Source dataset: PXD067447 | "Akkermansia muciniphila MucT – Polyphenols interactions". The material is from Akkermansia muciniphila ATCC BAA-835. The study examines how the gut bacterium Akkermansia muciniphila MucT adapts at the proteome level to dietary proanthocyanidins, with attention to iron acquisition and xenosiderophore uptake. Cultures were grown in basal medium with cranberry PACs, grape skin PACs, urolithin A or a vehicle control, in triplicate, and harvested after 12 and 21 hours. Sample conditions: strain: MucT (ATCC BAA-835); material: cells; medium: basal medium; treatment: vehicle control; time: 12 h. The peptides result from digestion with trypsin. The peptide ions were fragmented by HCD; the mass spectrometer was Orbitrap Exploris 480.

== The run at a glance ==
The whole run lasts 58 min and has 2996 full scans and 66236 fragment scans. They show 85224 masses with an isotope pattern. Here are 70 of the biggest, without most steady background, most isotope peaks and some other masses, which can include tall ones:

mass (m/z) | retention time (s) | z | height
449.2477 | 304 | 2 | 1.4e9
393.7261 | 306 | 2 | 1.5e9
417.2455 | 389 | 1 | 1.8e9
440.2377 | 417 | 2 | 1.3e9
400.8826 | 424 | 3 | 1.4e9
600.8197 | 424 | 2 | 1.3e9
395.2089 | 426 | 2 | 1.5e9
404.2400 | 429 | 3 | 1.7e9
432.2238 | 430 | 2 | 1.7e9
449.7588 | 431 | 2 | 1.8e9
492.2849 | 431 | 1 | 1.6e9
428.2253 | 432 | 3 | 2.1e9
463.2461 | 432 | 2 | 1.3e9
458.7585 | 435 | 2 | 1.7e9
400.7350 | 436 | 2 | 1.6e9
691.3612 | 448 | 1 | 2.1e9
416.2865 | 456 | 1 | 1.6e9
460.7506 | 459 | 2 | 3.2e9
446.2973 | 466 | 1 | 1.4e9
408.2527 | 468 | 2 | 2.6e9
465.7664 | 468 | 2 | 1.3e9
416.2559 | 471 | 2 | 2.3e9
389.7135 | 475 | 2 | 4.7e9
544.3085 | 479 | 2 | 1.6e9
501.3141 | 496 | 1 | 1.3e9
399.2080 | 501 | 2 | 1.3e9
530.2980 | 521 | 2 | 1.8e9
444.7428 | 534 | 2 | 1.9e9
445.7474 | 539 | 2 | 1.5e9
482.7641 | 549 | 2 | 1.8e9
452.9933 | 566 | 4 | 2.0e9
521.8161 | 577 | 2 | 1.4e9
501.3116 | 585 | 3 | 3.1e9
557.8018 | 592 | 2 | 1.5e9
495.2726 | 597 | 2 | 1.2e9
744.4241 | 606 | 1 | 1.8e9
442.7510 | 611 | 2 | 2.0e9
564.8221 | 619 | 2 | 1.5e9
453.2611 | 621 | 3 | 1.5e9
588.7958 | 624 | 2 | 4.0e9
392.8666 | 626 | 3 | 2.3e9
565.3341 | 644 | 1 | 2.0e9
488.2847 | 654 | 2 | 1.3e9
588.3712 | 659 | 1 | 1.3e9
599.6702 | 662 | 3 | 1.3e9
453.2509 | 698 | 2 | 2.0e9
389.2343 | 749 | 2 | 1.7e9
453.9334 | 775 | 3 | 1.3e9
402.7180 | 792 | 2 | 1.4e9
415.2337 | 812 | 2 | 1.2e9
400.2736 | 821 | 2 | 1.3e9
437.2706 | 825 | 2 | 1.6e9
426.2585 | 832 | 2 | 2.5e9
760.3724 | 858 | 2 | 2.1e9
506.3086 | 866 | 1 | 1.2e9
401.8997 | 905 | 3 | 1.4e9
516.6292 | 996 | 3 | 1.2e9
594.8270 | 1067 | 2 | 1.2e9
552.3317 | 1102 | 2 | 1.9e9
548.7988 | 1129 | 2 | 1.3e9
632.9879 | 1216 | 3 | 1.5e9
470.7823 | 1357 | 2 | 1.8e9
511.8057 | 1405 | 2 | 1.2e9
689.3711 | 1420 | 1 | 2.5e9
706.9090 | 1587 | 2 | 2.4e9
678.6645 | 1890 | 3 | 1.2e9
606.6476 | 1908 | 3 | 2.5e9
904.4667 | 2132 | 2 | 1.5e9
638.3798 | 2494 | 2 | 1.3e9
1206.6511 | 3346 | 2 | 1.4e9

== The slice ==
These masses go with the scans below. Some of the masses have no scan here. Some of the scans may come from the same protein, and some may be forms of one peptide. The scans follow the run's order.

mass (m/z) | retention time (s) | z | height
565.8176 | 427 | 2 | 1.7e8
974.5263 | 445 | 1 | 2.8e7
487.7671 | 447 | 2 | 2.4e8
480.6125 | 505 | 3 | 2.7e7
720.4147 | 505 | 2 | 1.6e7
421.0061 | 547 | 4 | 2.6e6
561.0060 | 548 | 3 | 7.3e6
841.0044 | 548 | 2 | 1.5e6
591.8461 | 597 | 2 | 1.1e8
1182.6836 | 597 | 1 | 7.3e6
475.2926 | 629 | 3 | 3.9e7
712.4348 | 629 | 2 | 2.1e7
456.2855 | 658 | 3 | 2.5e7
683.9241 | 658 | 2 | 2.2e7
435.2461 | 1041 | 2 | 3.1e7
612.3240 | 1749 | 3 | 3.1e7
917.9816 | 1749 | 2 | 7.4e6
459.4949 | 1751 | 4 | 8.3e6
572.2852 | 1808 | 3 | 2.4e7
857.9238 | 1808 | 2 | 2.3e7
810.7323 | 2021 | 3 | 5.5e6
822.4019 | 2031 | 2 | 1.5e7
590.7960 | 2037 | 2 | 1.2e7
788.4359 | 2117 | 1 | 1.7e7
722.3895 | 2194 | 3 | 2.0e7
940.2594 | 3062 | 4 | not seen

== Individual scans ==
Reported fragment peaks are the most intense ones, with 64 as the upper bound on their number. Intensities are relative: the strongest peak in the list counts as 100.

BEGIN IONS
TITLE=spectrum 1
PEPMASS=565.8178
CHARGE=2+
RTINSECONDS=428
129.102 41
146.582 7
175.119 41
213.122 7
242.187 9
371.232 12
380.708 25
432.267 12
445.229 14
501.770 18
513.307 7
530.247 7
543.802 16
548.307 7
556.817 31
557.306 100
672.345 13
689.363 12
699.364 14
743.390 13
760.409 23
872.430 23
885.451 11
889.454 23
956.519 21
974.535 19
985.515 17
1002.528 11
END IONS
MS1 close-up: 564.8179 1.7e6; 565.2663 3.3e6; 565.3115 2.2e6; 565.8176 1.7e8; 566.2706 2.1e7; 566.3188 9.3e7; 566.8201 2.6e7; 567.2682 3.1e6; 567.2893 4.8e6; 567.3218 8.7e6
Peak assignments: 175.12 = y1 | 432.27 = y3 | 689.36 = y6 | 760.41 = y7 | 380.71 = y7²⁺ | 889.45 = y8 | 445.23 = y8²⁺ | 1002.53 = y9 | 501.77 = y9²⁺ | 242.19 = b2 | 371.23 = b3 | 513.31 = b5 | 699.36 = b7 | 956.52 = b9 | 672.35 = y6-NH3 | 743.39 = y7-NH3 | 872.43 = y8-NH3 | 985.52 = y9-NH3 | 556.82 = prec-H2O²⁺ | 557.31 = prec-NH3²⁺
Candidate sequences:
* KLEAAGETRR	high, 99%
From: Thioredoxin domain (Amuc_1841, B2UN47)

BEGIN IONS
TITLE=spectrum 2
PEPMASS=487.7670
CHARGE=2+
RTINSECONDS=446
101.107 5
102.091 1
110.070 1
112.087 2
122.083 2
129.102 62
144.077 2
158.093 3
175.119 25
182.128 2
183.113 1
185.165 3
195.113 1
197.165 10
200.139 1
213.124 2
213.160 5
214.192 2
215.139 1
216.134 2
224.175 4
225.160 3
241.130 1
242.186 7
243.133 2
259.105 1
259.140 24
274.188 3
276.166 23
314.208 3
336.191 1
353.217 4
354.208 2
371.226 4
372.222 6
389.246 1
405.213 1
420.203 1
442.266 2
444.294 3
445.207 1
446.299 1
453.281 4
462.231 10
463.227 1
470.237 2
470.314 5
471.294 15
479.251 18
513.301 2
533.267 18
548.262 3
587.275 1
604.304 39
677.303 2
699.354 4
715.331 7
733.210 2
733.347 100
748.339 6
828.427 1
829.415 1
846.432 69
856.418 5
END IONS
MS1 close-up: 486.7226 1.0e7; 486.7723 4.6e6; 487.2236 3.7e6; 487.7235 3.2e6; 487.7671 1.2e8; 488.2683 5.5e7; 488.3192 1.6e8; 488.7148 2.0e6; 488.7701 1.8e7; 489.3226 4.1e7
Compared with scan 1, the neutral mass is about 156.10 Da lighter. Recurring here: that scan's b2, b3, b5 and y1. Shifted by that mass: that scan's y3 to 276.17 (y2 here), y6 to 533.27 (y5 here), y7 to 604.30 (y6 here), y8 to 733.35 (y7 here), y9 to 846.43 (y8 here).
Peak assignments: 175.12 = y1 | 276.17 = y2 | 405.21 = y3 | 462.23 = y4 | 533.27 = y5 | 604.30 = y6 | 733.35 = y7 | 846.43 = y8 | 242.19 = b2 | 371.23 = b3 | 442.27 = b4 | 513.30 = b5 | 158.09 = y1-NH3 | 259.14 = y2-NH3 | 445.21 = y4-NH3 | 587.28 = y6-NH3 | 715.33 = y7-H2O | 828.43 = y8-H2O | 224.18 = b2-H2O | 225.16 = b2-NH3 | 353.22 = b3-H2O | 213.12 = b4-NH3²⁺ | 101.11 = a1 | 214.19 = a2 | 479.25 = prec-NH3²⁺ | 215.14 = int. LE-CO | 243.13 = int. LE | 112.09 = imm(R-NH3)
Candidate sequences:
* KLEAAGETR	high, 99%
From: Thioredoxin domain (Amuc_1841, B2UN47)

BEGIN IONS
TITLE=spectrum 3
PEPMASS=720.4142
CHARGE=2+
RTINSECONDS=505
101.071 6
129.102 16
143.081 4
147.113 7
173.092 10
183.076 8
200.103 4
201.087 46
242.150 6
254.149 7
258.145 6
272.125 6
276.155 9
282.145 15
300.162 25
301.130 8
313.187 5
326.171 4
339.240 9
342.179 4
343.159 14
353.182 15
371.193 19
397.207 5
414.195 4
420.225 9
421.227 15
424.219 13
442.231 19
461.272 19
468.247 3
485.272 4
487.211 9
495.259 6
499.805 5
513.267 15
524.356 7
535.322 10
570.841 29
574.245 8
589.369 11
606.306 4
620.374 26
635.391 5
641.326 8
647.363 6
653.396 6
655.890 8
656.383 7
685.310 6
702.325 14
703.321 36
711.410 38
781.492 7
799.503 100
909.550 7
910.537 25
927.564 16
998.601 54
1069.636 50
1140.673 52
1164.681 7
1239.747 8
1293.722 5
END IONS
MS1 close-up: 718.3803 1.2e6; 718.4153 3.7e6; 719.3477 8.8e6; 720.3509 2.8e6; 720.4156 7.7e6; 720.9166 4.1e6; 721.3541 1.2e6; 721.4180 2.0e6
Peak assignments: 147.11 = y1 | 276.16 = y2 | 461.27 = y4 | 589.37 = y5 | 799.50 = y7 | 927.56 = y8 | 998.60 = y9 | 499.81 = y9²⁺ | 1069.64 = y10 | 535.32 = y10²⁺ | 1140.67 = y11 | 570.84 = y11²⁺ | 1239.75 = y12 | 620.37 = y12²⁺ | 655.89 = y13²⁺ | 201.09 = b2 | 371.19 = b4 | 442.23 = b5 | 513.27 = b6 | 641.33 = b7 | 1164.68 = b12 | 1293.72 = b13 | 647.36 = b13²⁺ | 129.10 = y1-H2O | 258.15 = y2-H2O | 781.49 = y7-H2O | 909.55 = y8-H2O | 910.54 = y8-NH3 | 183.08 = b2-H2O | 282.15 = b3-H2O | 353.18 = b4-H2O | 424.22 = b5-H2O | 495.26 = b6-H2O | 173.09 = a2 | 485.27 = a6 | 711.41 = prec-H2O²⁺ | 143.08 = int. AA | 200.10 = int. AQ | 242.15 = int. AVA | 313.19 = int. AVAA | 339.24 = int. PLK | 342.18 = int. AAAQ | 524.36 = int. PLKGK | 653.40 = int. PLKGKE | 101.07 = imm(Q)
Candidate sequences:
* EAVAAAQPLKGKEK	high, 99%
From: Thioredoxin domain (Amuc_1841, B2UN47)

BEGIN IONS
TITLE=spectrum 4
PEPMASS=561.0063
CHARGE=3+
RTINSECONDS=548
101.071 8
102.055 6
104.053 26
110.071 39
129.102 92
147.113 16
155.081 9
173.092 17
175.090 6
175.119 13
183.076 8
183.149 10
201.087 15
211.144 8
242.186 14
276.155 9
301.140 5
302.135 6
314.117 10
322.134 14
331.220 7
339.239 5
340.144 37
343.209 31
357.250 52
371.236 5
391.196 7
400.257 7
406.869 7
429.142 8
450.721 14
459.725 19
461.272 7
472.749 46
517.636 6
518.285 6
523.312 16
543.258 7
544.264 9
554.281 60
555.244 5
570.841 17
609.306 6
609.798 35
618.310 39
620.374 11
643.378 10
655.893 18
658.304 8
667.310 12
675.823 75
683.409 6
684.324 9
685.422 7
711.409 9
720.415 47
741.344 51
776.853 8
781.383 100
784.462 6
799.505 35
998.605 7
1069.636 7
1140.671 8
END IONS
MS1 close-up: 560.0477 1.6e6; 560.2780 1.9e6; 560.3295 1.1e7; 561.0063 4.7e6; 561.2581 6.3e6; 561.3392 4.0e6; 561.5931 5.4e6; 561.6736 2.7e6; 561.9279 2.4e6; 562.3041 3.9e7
Against scan 3, the neutral mass is about 241.18 Da heavier. Shared peaks include that scan's y4, y7, y9, y10, y11, y11²⁺, y12²⁺ and y13²⁺. Moved by the same mass: scan 3's b5 to 683.41 (b7 here).
Peak assignments: 147.11 = y1 | 276.16 = y2 | 461.27 = y4 | 799.51 = y7 | 400.26 = y7²⁺ | 998.61 = y9 | 1069.64 = y10 | 1140.67 = y11 | 570.84 = y11²⁺ | 620.37 = y12²⁺ | 655.89 = y13²⁺ | 720.42 = y14²⁺ | 784.46 = y15²⁺ | 523.31 = y15³⁺ | 242.19 = b2 | 683.41 = b7 | 129.10 = y1-H2O | 685.42 = y6-NH3 | 711.41 = y14-H2O²⁺ | 101.07 = imm(Q) | 102.06 = imm(E)
Candidate sequences:
* LKEAVAAAQPLKGKEK	high, 99%
From: Thioredoxin domain (Amuc_1841, B2UN47)

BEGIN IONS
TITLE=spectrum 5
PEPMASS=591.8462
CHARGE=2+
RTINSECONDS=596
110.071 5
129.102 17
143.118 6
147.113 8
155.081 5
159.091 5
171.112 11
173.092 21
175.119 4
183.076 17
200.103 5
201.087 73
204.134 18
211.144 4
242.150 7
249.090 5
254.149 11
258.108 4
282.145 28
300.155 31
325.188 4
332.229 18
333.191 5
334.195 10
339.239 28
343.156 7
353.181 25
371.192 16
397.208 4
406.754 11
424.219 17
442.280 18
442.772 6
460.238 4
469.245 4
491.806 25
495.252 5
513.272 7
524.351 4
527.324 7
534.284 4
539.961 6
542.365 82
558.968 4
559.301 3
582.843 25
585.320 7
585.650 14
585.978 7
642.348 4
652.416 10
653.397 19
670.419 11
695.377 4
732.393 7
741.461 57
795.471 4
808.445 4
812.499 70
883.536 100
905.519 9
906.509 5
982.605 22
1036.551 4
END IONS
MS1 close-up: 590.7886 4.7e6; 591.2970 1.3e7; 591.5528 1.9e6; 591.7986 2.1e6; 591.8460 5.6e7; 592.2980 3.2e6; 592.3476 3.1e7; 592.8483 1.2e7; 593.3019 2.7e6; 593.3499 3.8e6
Compared with scan 3, this peptide measures about 257.14 Da lighter. Shared peaks include scan 3's b2, b4 and y1. Moved by the same mass: that scan's y4 to 204.13 (y2 here), y5 to 332.23 (y3 here), y7 to 542.37 (y5 here), y8 to 670.42 (y6 here), y9 to 741.46 (y7 here).
Peak assignments: 147.11 = y1 | 204.13 = y2 | 332.23 = y3 | 542.37 = y5 | 670.42 = y6 | 741.46 = y7 | 812.50 = y8 | 406.75 = y8²⁺ | 883.54 = y9 | 982.61 = y10 | 491.81 = y10²⁺ | 527.32 = y11²⁺ | 201.09 = b2 | 300.16 = b3 | 371.19 = b4 | 129.10 = y1-H2O | 653.40 = y6-NH3 | 795.47 = y8-NH3 | 183.08 = b2-H2O | 282.15 = b3-H2O | 353.18 = b4-H2O | 424.22 = b5-H2O | 495.25 = b6-H2O | 173.09 = a2 | 582.84 = prec-H2O²⁺ | 143.12 = int. AV-CO | 171.11 = int. AV | 200.10 = int. AQ | 211.14 = int. PL | 242.15 = int. AVA | 339.24 = int. PLK
Candidate sequences:
* EAVAAAQPLKGK	high, 99%
From: Thioredoxin domain (Amuc_1841, B2UN47)

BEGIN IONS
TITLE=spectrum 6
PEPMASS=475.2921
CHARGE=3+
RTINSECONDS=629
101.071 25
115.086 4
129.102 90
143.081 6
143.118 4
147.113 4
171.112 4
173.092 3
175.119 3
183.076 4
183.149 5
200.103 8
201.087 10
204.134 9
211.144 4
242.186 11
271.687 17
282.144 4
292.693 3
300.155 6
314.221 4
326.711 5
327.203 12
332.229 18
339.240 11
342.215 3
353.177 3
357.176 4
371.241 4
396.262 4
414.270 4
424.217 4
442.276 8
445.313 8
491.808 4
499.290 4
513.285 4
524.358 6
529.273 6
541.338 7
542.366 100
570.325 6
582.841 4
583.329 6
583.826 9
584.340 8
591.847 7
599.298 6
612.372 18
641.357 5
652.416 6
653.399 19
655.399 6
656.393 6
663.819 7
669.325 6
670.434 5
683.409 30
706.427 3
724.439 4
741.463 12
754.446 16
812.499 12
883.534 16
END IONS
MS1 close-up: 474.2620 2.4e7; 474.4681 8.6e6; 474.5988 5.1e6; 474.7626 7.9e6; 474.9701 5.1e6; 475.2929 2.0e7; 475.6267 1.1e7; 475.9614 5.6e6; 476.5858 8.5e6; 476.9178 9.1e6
Against scan 5, the neutral mass is about 241.18 Da heavier. Recurring here: scan 5's y1, y2, y3, y5, y7, y8, y9 and y10²⁺. Moved by the same mass: scan 5's b3 to 541.34 (b5 here), b4 to 612.37 (b6 here).
Peak assignments: 147.11 = y1 | 204.13 = y2 | 332.23 = y3 | 445.31 = y4 | 542.37 = y5 | 271.69 = y5²⁺ | 741.46 = y7 | 812.50 = y8 | 883.53 = y9 | 442.28 = y9²⁺ | 491.81 = y10²⁺ | 591.85 = y12²⁺ | 242.19 = b2 | 541.34 = b5 | 612.37 = b6 | 683.41 = b7 | 754.45 = b8 | 129.10 = y1-H2O | 314.22 = y3-H2O | 653.40 = y6-NH3 | 327.20 = y6-NH3²⁺ | 724.44 = y7-NH3 | 582.84 = y12-H2O²⁺ | 583.33 = y12-NH3²⁺ | 115.09 = int. AA-CO | 143.08 = int. AA | 143.12 = int. AV-CO | 171.11 = int. AV | 173.09 = int. EA-CO | 183.08 = int. EA-H2O | 183.15 = int. PL-CO | 200.10 = int. AQ | 201.09 = int. EA | 211.14 = int. PL | 282.14 = int. EAV-H2O | 300.16 = int. EAV | 339.24 = int. PLK | 396.26 = int. PLKG | 101.07 = imm(Q) | 583.83 = y12-NH3²⁺ isotope
Candidate sequences:
* LKEAVAAAQPLKGK	high, 99%
From: Thioredoxin domain (Amuc_1841, B2UN47)

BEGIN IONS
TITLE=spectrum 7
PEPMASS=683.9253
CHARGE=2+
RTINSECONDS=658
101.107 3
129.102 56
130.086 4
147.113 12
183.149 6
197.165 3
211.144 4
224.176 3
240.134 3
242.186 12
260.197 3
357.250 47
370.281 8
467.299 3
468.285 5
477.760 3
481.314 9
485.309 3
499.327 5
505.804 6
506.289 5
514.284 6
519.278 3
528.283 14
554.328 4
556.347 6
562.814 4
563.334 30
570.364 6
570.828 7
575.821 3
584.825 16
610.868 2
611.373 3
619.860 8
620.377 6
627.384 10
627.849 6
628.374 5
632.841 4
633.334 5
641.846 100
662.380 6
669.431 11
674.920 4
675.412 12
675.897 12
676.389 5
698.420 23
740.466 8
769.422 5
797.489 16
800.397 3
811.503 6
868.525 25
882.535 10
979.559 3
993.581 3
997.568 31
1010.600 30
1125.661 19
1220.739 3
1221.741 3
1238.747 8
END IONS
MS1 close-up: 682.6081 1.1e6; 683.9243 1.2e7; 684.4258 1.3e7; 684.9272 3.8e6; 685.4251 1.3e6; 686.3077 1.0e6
Peak assignments: 147.11 = y1 | 260.20 = y2 | 357.25 = y3 | 485.31 = y4 | 556.35 = y5 | 627.38 = y6 | 698.42 = y7 | 797.49 = y8 | 868.53 = y9 | 997.57 = y10 | 1125.66 = y11 | 563.33 = y11²⁺ | 1238.75 = y12 | 242.19 = b2 | 370.28 = b3 | 499.33 = b4 | 570.36 = b5 | 669.43 = b6 | 740.47 = b7 | 811.50 = b8 | 882.54 = b9 | 1010.60 = b10 | 505.80 = b10²⁺ | 554.33 = b11²⁺ | 1220.74 = b12 | 610.87 = b12²⁺ | 129.10 = y1-H2O | 130.09 = y1-NH3 | 467.30 = y4-H2O | 468.29 = y4-NH3 | 979.56 = y10-H2O | 224.18 = b2-H2O | 481.31 = b4-H2O | 993.58 = b10-NH3 | 101.11 = a1 | 674.92 = prec-H2O²⁺ | 675.41 = prec-NH3²⁺ | 183.15 = int. PL-CO | 211.14 = int. PL | 611.37 = b12²⁺ isotope | 1221.74 = b12 isotope
Candidate sequences:
* KLKEAVAAAQPLK	high, 99%
From: Thioredoxin domain (Amuc_1841, B2UN47)

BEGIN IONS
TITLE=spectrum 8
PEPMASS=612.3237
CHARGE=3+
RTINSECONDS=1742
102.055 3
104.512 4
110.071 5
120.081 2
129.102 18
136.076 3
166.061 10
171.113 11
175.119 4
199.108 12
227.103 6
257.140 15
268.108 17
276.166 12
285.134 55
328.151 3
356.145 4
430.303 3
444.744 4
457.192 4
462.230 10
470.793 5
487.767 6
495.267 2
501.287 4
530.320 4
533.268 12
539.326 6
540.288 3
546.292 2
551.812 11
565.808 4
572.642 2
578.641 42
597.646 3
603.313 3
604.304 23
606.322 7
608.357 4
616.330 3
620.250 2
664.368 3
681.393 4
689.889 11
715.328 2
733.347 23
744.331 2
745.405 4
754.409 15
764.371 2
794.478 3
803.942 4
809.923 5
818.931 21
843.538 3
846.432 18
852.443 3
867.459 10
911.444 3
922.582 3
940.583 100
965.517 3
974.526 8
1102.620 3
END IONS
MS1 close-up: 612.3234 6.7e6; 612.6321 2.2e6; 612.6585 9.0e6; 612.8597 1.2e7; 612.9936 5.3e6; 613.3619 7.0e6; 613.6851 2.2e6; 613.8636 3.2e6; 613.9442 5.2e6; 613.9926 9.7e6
Against scan 2, the neutral mass is about 860.43 Da heavier. Shared peaks include scan 2's y1, y2, y4, y5, y6 and y8. Shifted by that mass: that scan's b2 to 1102.62 (b9 here).
Peak assignments: 175.12 = y1 | 276.17 = y2 | 462.23 = y4 | 533.27 = y5 | 604.30 = y6 | 846.43 = y8 | 974.53 = y9 | 487.77 = y9²⁺ | 608.36 = y11²⁺ | 689.89 = y12²⁺ | 754.41 = y13²⁺ | 818.93 = y14²⁺ | 546.29 = y14³⁺ | 867.46 = y15²⁺ | 578.64 = y15³⁺ | 199.11 = b2 | 328.15 = b3 | 457.19 = b4 | 620.25 = b5 | 733.35 = b6 | 495.27 = b8²⁺ | 1102.62 = b9 | 551.81 = b9²⁺ | 616.33 = b10²⁺ | 745.41 = y13-H2O²⁺ | 809.92 = y14-H2O²⁺ | 715.33 = b6-H2O | 171.11 = a2 | 606.32 = prec-H2O³⁺ | 227.10 = int. PE | 356.15 = int. PEE | 102.06 = imm(E) | 136.08 = imm(Y)
Candidate sequences:
* TPEEYLKKLEAAGETR	high, 99%
From: Thioredoxin domain (Amuc_1841, B2UN47)

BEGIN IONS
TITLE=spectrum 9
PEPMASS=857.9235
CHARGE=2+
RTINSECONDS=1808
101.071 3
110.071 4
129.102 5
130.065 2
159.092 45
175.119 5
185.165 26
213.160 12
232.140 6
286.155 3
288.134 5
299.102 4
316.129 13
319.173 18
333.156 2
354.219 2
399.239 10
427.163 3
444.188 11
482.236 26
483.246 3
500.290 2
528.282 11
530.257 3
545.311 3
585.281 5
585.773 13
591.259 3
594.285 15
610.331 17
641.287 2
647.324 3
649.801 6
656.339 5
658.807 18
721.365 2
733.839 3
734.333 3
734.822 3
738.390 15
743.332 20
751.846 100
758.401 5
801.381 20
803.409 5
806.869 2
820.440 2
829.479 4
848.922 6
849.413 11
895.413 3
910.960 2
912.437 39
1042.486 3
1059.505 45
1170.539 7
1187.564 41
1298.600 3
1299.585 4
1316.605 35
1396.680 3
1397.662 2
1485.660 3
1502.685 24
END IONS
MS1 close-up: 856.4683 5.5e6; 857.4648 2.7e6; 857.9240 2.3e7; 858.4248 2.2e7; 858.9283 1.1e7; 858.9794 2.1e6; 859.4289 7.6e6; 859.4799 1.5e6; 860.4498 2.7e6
Peak assignments: 175.12 = y1 | 232.14 = y2 | 319.17 = y3 | 482.24 = y4 | 610.33 = y5 | 738.39 = y6 | 912.44 = y7 | 1059.51 = y8 | 530.26 = y8²⁺ | 1187.56 = y9 | 594.29 = y9²⁺ | 1316.61 = y10 | 658.81 = y10²⁺ | 1502.69 = y11 | 751.85 = y11²⁺ | 801.38 = y12²⁺ | 213.16 = b2 | 399.24 = b3 | 528.28 = b4 | 656.34 = b5 | 803.41 = b6 | 1396.68 = b10 | 721.37 = y6-NH3 | 895.41 = y7-NH3 | 1042.49 = y8-NH3 | 1170.54 = y9-NH3 | 585.28 = y9-H2O²⁺ | 585.77 = y9-NH3²⁺ | 1298.60 = y10-H2O | 1299.59 = y10-NH3 | 649.80 = y10-H2O²⁺ | 1485.66 = y11-NH3 | 743.33 = y11-NH3²⁺ | 733.84 = b11-NH3²⁺ | 185.17 = a2 | 500.29 = a4 | 848.92 = prec-H2O²⁺ | 849.41 = prec-NH3²⁺ | 286.16 = int. VW | 288.13 = int. WE-CO | 316.13 = int. WE | 444.19 = int. WEQ | 591.26 = int. WEQF | 101.07 = imm(Q) | 159.09 = imm(W)
Candidate sequences:
* LVWEQFC(+71.04)QKYSGR	fairly high, 90%
From: Thioredoxin domain (Amuc_1841, B2UN47)

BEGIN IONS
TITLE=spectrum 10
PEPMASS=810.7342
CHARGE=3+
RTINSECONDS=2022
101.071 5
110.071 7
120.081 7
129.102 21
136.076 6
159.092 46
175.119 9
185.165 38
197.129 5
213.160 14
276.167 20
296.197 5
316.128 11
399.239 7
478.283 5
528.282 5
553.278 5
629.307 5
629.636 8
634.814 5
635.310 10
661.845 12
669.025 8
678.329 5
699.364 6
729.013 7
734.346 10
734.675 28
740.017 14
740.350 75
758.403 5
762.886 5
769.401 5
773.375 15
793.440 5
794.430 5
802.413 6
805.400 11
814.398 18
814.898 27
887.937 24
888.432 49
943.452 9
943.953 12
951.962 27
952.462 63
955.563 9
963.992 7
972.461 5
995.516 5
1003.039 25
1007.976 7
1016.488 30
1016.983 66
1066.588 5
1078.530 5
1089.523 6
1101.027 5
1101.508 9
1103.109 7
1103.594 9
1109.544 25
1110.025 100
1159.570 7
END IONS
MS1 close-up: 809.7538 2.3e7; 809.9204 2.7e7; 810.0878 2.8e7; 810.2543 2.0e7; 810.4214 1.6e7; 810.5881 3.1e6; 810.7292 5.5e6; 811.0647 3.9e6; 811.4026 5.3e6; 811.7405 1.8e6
Relative to scan 9, the neutral mass is about 715.35 Da heavier. The peaks in common include that scan's b2, b3, b4 and y1. Moved by the same mass, divided by the ion's charge: that scan's y8²⁺ to 887.94 (y15²⁺ here), y9²⁺ to 951.96 (y16²⁺ here), y10²⁺ to 1016.49 (y17²⁺ here).
Peak assignments: 175.12 = y1 | 276.17 = y2 | 805.40 = y7 | 553.28 = y10²⁺ | 634.81 = y11²⁺ | 762.89 = y13²⁺ | 814.40 = y14²⁺ | 887.94 = y15²⁺ | 951.96 = y16²⁺ | 1016.49 = y17²⁺ | 740.02 = y18³⁺ | 213.16 = b2 | 399.24 = b3 | 528.28 = b4 | 943.45 = y16-NH3²⁺ | 1007.98 = y17-NH3²⁺ | 185.17 = a2 | 101.07 = imm(Q) | 120.08 = imm(F) | 136.08 = imm(Y) | 159.09 = imm(W) | 814.90 = y14²⁺ isotope | 888.43 = y15²⁺ isotope | 943.95 = y16-NH3²⁺ isotope | 1016.98 = y17²⁺ isotope
Candidate sequences:
* LVWEQFCQKYSGRLSAEETR	high, 99%
From: Thioredoxin domain (Amuc_1841, B2UN47)

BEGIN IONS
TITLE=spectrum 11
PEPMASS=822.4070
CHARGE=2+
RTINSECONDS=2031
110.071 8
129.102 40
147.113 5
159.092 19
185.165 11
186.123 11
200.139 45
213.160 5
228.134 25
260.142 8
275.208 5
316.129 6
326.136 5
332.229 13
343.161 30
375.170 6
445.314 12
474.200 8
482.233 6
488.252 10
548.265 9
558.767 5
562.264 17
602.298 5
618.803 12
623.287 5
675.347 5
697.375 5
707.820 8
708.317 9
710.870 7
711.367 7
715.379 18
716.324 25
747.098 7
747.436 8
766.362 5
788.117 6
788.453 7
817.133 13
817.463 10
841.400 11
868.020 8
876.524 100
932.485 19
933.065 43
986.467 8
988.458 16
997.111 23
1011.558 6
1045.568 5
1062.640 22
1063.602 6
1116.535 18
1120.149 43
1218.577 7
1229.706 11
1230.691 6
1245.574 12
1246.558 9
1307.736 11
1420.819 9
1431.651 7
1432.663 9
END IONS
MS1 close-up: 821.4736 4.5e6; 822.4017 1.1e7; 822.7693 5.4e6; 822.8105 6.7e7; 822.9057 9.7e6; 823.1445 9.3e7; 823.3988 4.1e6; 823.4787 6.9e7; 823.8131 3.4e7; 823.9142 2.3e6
Compared with scan 9, the neutral mass is about 71.03 Da lighter. Recurring here: that scan's b2 and y4. Moved by the same mass, divided by the ion's charge: that scan's y7 to 841.40, y8 to 988.46, y9 to 1116.54, y9²⁺ to 558.77, y10 to 1245.57.
Peak assignments: 482.23 = y4 | 841.40 = y7 | 988.46 = y8 | 1116.54 = y9 | 558.77 = y9²⁺ | 1245.57 = y10 | 623.29 = y10²⁺ | 1431.65 = y11 | 716.32 = y11²⁺ | 213.16 = b2 | 707.82 = y11-NH3²⁺ | 185.17 = a2 | 159.09 = imm(W) | 708.32 = y11-NH3²⁺ isotope | 1432.66 = y11 isotope
Candidate sequences:
* LVWEQFCQKYSGR	high, 99%
From: Thioredoxin domain (Amuc_1841, B2UN47)
Likely co-fragmented peptide: NIDMKIPLVVRLEGTNVEIGKK (3+), giving 147.11 = y1 | 228.13 = b2 | 275.21 = y2 | 332.23 = y3 | 343.16 = b3 | 445.31 = y4 | 474.20 = b4 | 602.30 = b5 | 715.38 = b6

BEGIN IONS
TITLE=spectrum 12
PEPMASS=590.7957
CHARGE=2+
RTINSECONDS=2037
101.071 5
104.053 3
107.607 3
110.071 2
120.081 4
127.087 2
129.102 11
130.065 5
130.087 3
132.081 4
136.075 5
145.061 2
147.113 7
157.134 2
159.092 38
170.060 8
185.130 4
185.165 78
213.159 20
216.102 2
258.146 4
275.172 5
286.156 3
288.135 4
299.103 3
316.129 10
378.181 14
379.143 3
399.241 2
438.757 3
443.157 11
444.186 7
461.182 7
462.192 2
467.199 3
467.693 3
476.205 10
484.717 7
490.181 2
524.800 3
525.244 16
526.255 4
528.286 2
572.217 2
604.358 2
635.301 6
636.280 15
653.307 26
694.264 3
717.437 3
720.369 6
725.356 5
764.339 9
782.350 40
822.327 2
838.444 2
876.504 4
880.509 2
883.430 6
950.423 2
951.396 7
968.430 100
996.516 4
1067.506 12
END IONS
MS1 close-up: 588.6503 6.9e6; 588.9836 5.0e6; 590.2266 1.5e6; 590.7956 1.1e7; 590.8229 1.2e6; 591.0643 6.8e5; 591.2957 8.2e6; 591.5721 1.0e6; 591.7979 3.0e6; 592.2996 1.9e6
Compared with scan 11, this peptide measures about 463.22 Da lighter. Recurring here: scan 11's b2. Shifted by that mass: scan 11's y7 to 378.18 (y3 here), y8 to 525.24 (y4 here), y9 to 653.31 (y5 here), y10 to 782.35 (y6 here), y11 to 968.43 (y7 here).
Peak assignments: 147.11 = y1 | 275.17 = y2 | 378.18 = y3 | 525.24 = y4 | 653.31 = y5 | 782.35 = y6 | 968.43 = y7 | 484.72 = y7²⁺ | 1067.51 = y8 | 213.16 = b2 | 399.24 = b3 | 528.29 = b4 | 129.10 = y1-H2O | 130.09 = y1-NH3 | 258.15 = y2-NH3 | 636.28 = y5-NH3 | 764.34 = y6-H2O | 950.42 = y7-H2O | 951.40 = y7-NH3 | 476.21 = y7-NH3²⁺ | 185.17 = a2 | 286.16 = int. VW | 288.14 = int. WE-CO | 316.13 = int. WE | 379.14 = int. QFC | 444.19 = int. WEQ | 101.07 = imm(Q) | 120.08 = imm(F) | 159.09 = imm(W)
Candidate sequences:
* LVWEQFCQK	high, 99%
From: Thioredoxin domain (Amuc_1841, B2UN47)

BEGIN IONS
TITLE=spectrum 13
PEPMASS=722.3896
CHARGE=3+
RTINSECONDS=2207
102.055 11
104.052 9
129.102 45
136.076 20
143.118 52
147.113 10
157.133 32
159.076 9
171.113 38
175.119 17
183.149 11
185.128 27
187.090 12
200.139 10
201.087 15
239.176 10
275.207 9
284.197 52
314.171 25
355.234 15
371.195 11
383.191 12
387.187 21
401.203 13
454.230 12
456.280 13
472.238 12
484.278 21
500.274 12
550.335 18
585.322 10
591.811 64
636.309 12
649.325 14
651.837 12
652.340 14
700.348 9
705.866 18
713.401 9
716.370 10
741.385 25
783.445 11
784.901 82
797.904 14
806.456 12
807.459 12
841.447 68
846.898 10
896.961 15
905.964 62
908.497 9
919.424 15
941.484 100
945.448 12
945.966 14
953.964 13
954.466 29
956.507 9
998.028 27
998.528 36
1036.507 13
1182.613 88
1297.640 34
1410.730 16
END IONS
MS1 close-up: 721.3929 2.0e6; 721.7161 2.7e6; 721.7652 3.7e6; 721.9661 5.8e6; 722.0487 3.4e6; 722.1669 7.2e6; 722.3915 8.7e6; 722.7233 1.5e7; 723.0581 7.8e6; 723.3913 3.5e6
Peak assignments: 147.11 = y1 | 275.21 = y2 | 550.34 = y5 | 713.40 = y6 | 1182.61 = y10 | 591.81 = y10²⁺ | 1297.64 = y11 | 649.33 = y11²⁺ | 1410.73 = y12 | 705.87 = y12²⁺ | 741.39 = y13²⁺ | 784.90 = y14²⁺ | 841.45 = y15²⁺ | 905.96 = y16²⁺ | 941.48 = y17²⁺ | 998.03 = y18²⁺ | 171.11 = b2 | 284.20 = b3 | 355.23 = b4 | 484.28 = b5 | 129.10 = y1-H2O | 896.96 = y16-H2O²⁺ | 143.12 = a2 | 456.28 = a5 | 157.13 = int. IA-CO | 159.08 = int. SA | 185.13 = int. IA | 200.14 = int. AK | 201.09 = int. AE | 314.17 = int. IAE | 387.19 = int. SALD | 401.20 = int. AEIS | 102.06 = imm(E) | 136.08 = imm(Y) | 998.53 = y18²⁺ isotope
Candidate sequences:
* GLIAEISALDPEDKYGFAKK	high, 99%
From: Thioredoxin domain (Amuc_1841, B2UN47)

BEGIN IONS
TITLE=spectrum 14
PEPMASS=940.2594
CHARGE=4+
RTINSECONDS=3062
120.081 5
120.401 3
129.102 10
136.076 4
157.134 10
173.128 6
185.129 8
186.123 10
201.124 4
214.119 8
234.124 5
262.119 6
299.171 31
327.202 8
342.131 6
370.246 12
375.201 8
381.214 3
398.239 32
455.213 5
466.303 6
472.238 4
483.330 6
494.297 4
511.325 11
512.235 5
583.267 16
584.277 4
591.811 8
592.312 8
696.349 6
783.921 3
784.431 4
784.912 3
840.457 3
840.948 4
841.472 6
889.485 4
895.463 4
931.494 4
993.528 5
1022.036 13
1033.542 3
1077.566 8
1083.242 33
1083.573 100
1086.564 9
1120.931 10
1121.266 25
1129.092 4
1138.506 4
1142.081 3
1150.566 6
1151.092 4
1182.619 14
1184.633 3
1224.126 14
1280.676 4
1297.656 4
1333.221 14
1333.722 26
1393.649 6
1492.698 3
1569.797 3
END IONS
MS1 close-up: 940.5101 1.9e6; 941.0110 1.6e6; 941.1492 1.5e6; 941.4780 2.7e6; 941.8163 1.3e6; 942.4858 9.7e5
Relative to scan 13, this peptide measures about 1592.86 Da heavier. The peaks in common include that scan's y10, y10²⁺, y11 and y14²⁺.
Peak assignments: 1182.62 = y10 | 591.81 = y10²⁺ | 1297.66 = y11 | 784.91 = y14²⁺ | 1333.22 = y24²⁺ | 1083.24 = y29³⁺ | 1120.93 = y30³⁺ | 185.13 = b2 | 299.17 = b3 | 398.24 = b4 | 511.33 = b5 | 129.10 = y1-H2O | 381.21 = b4-NH3 | 494.30 = b5-NH3 | 157.13 = a2 | 370.25 = a4 | 483.33 = a5 | 327.20 = int. LNV | 342.13 = int. PED | 455.21 = int. LPED | 120.08 = imm(F) | 136.08 = imm(Y) | 592.31 = y10²⁺ isotope | 1083.57 = y29³⁺ isotope | 1121.27 = y30³⁺ isotope | 1333.72 = y24²⁺ isotope
Candidate sequences:
* ALNVLPEDLQPFQKGLIAEISALDPEDKYGFAKK	low, 60%
From: Thioredoxin domain (Amuc_1841, B2UN47), if the peptide is right

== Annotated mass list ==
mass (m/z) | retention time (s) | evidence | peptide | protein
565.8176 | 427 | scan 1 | KLEAAGETRR | Thioredoxin domain (B2UN47)
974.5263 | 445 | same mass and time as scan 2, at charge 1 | KLEAAGETR | Thioredoxin domain (B2UN47)
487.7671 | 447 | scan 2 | KLEAAGETR | Thioredoxin domain (B2UN47)
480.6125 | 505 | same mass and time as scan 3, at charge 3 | EAVAAAQPLKGKEK | Thioredoxin domain (B2UN47)
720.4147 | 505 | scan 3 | EAVAAAQPLKGKEK | Thioredoxin domain (B2UN47)
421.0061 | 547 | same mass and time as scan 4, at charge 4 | LKEAVAAAQPLKGKEK | Thioredoxin domain (B2UN47)
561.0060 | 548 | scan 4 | LKEAVAAAQPLKGKEK | Thioredoxin domain (B2UN47)
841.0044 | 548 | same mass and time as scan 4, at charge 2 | LKEAVAAAQPLKGKEK | Thioredoxin domain (B2UN47)
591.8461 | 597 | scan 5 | EAVAAAQPLKGK | Thioredoxin domain (B2UN47)
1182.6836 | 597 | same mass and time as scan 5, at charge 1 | EAVAAAQPLKGK | Thioredoxin domain (B2UN47)
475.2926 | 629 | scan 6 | LKEAVAAAQPLKGK | Thioredoxin domain (B2UN47)
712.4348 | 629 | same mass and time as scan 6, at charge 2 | LKEAVAAAQPLKGK | Thioredoxin domain (B2UN47)
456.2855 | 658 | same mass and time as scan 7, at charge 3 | KLKEAVAAAQPLK | Thioredoxin domain (B2UN47)
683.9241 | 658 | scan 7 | KLKEAVAAAQPLK | Thioredoxin domain (B2UN47)
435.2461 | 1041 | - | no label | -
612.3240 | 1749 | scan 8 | TPEEYLKKLEAAGETR | Thioredoxin domain (B2UN47)
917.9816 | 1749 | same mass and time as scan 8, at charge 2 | TPEEYLKKLEAAGETR | Thioredoxin domain (B2UN47)
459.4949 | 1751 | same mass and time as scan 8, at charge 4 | TPEEYLKKLEAAGETR | Thioredoxin domain (B2UN47)
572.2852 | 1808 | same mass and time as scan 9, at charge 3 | LVWEQFC(+71.04)QKYSGR | Thioredoxin domain (B2UN47)
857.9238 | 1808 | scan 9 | LVWEQFC(+71.04)QKYSGR | Thioredoxin domain (B2UN47)
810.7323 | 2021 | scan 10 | LVWEQFCQKYSGRLSAEETR | Thioredoxin domain (B2UN47)
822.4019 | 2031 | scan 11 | LVWEQFCQKYSGR | Thioredoxin domain (B2UN47)
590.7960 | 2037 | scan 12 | LVWEQFCQK | Thioredoxin domain (B2UN47)
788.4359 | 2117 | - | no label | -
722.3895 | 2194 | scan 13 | GLIAEISALDPEDKYGFAKK | Thioredoxin domain (B2UN47)
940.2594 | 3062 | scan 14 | ALNVLPEDLQPFQKGLIAEISALDPEDKYGFAKK (uncertain) | Thioredoxin domain (B2UN47), if the peptide is right

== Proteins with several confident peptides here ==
- Scans 1, 2, 3, 4, 5, 6, 7, 8, 9, 10, 11, 12 and 13: 12 peptides of Thioredoxin domain (Amuc_1841, B2UN47). These scans cover residues 135-168, 189-208 and 220-239 of its 314 residues. Scan 14 may belong here too.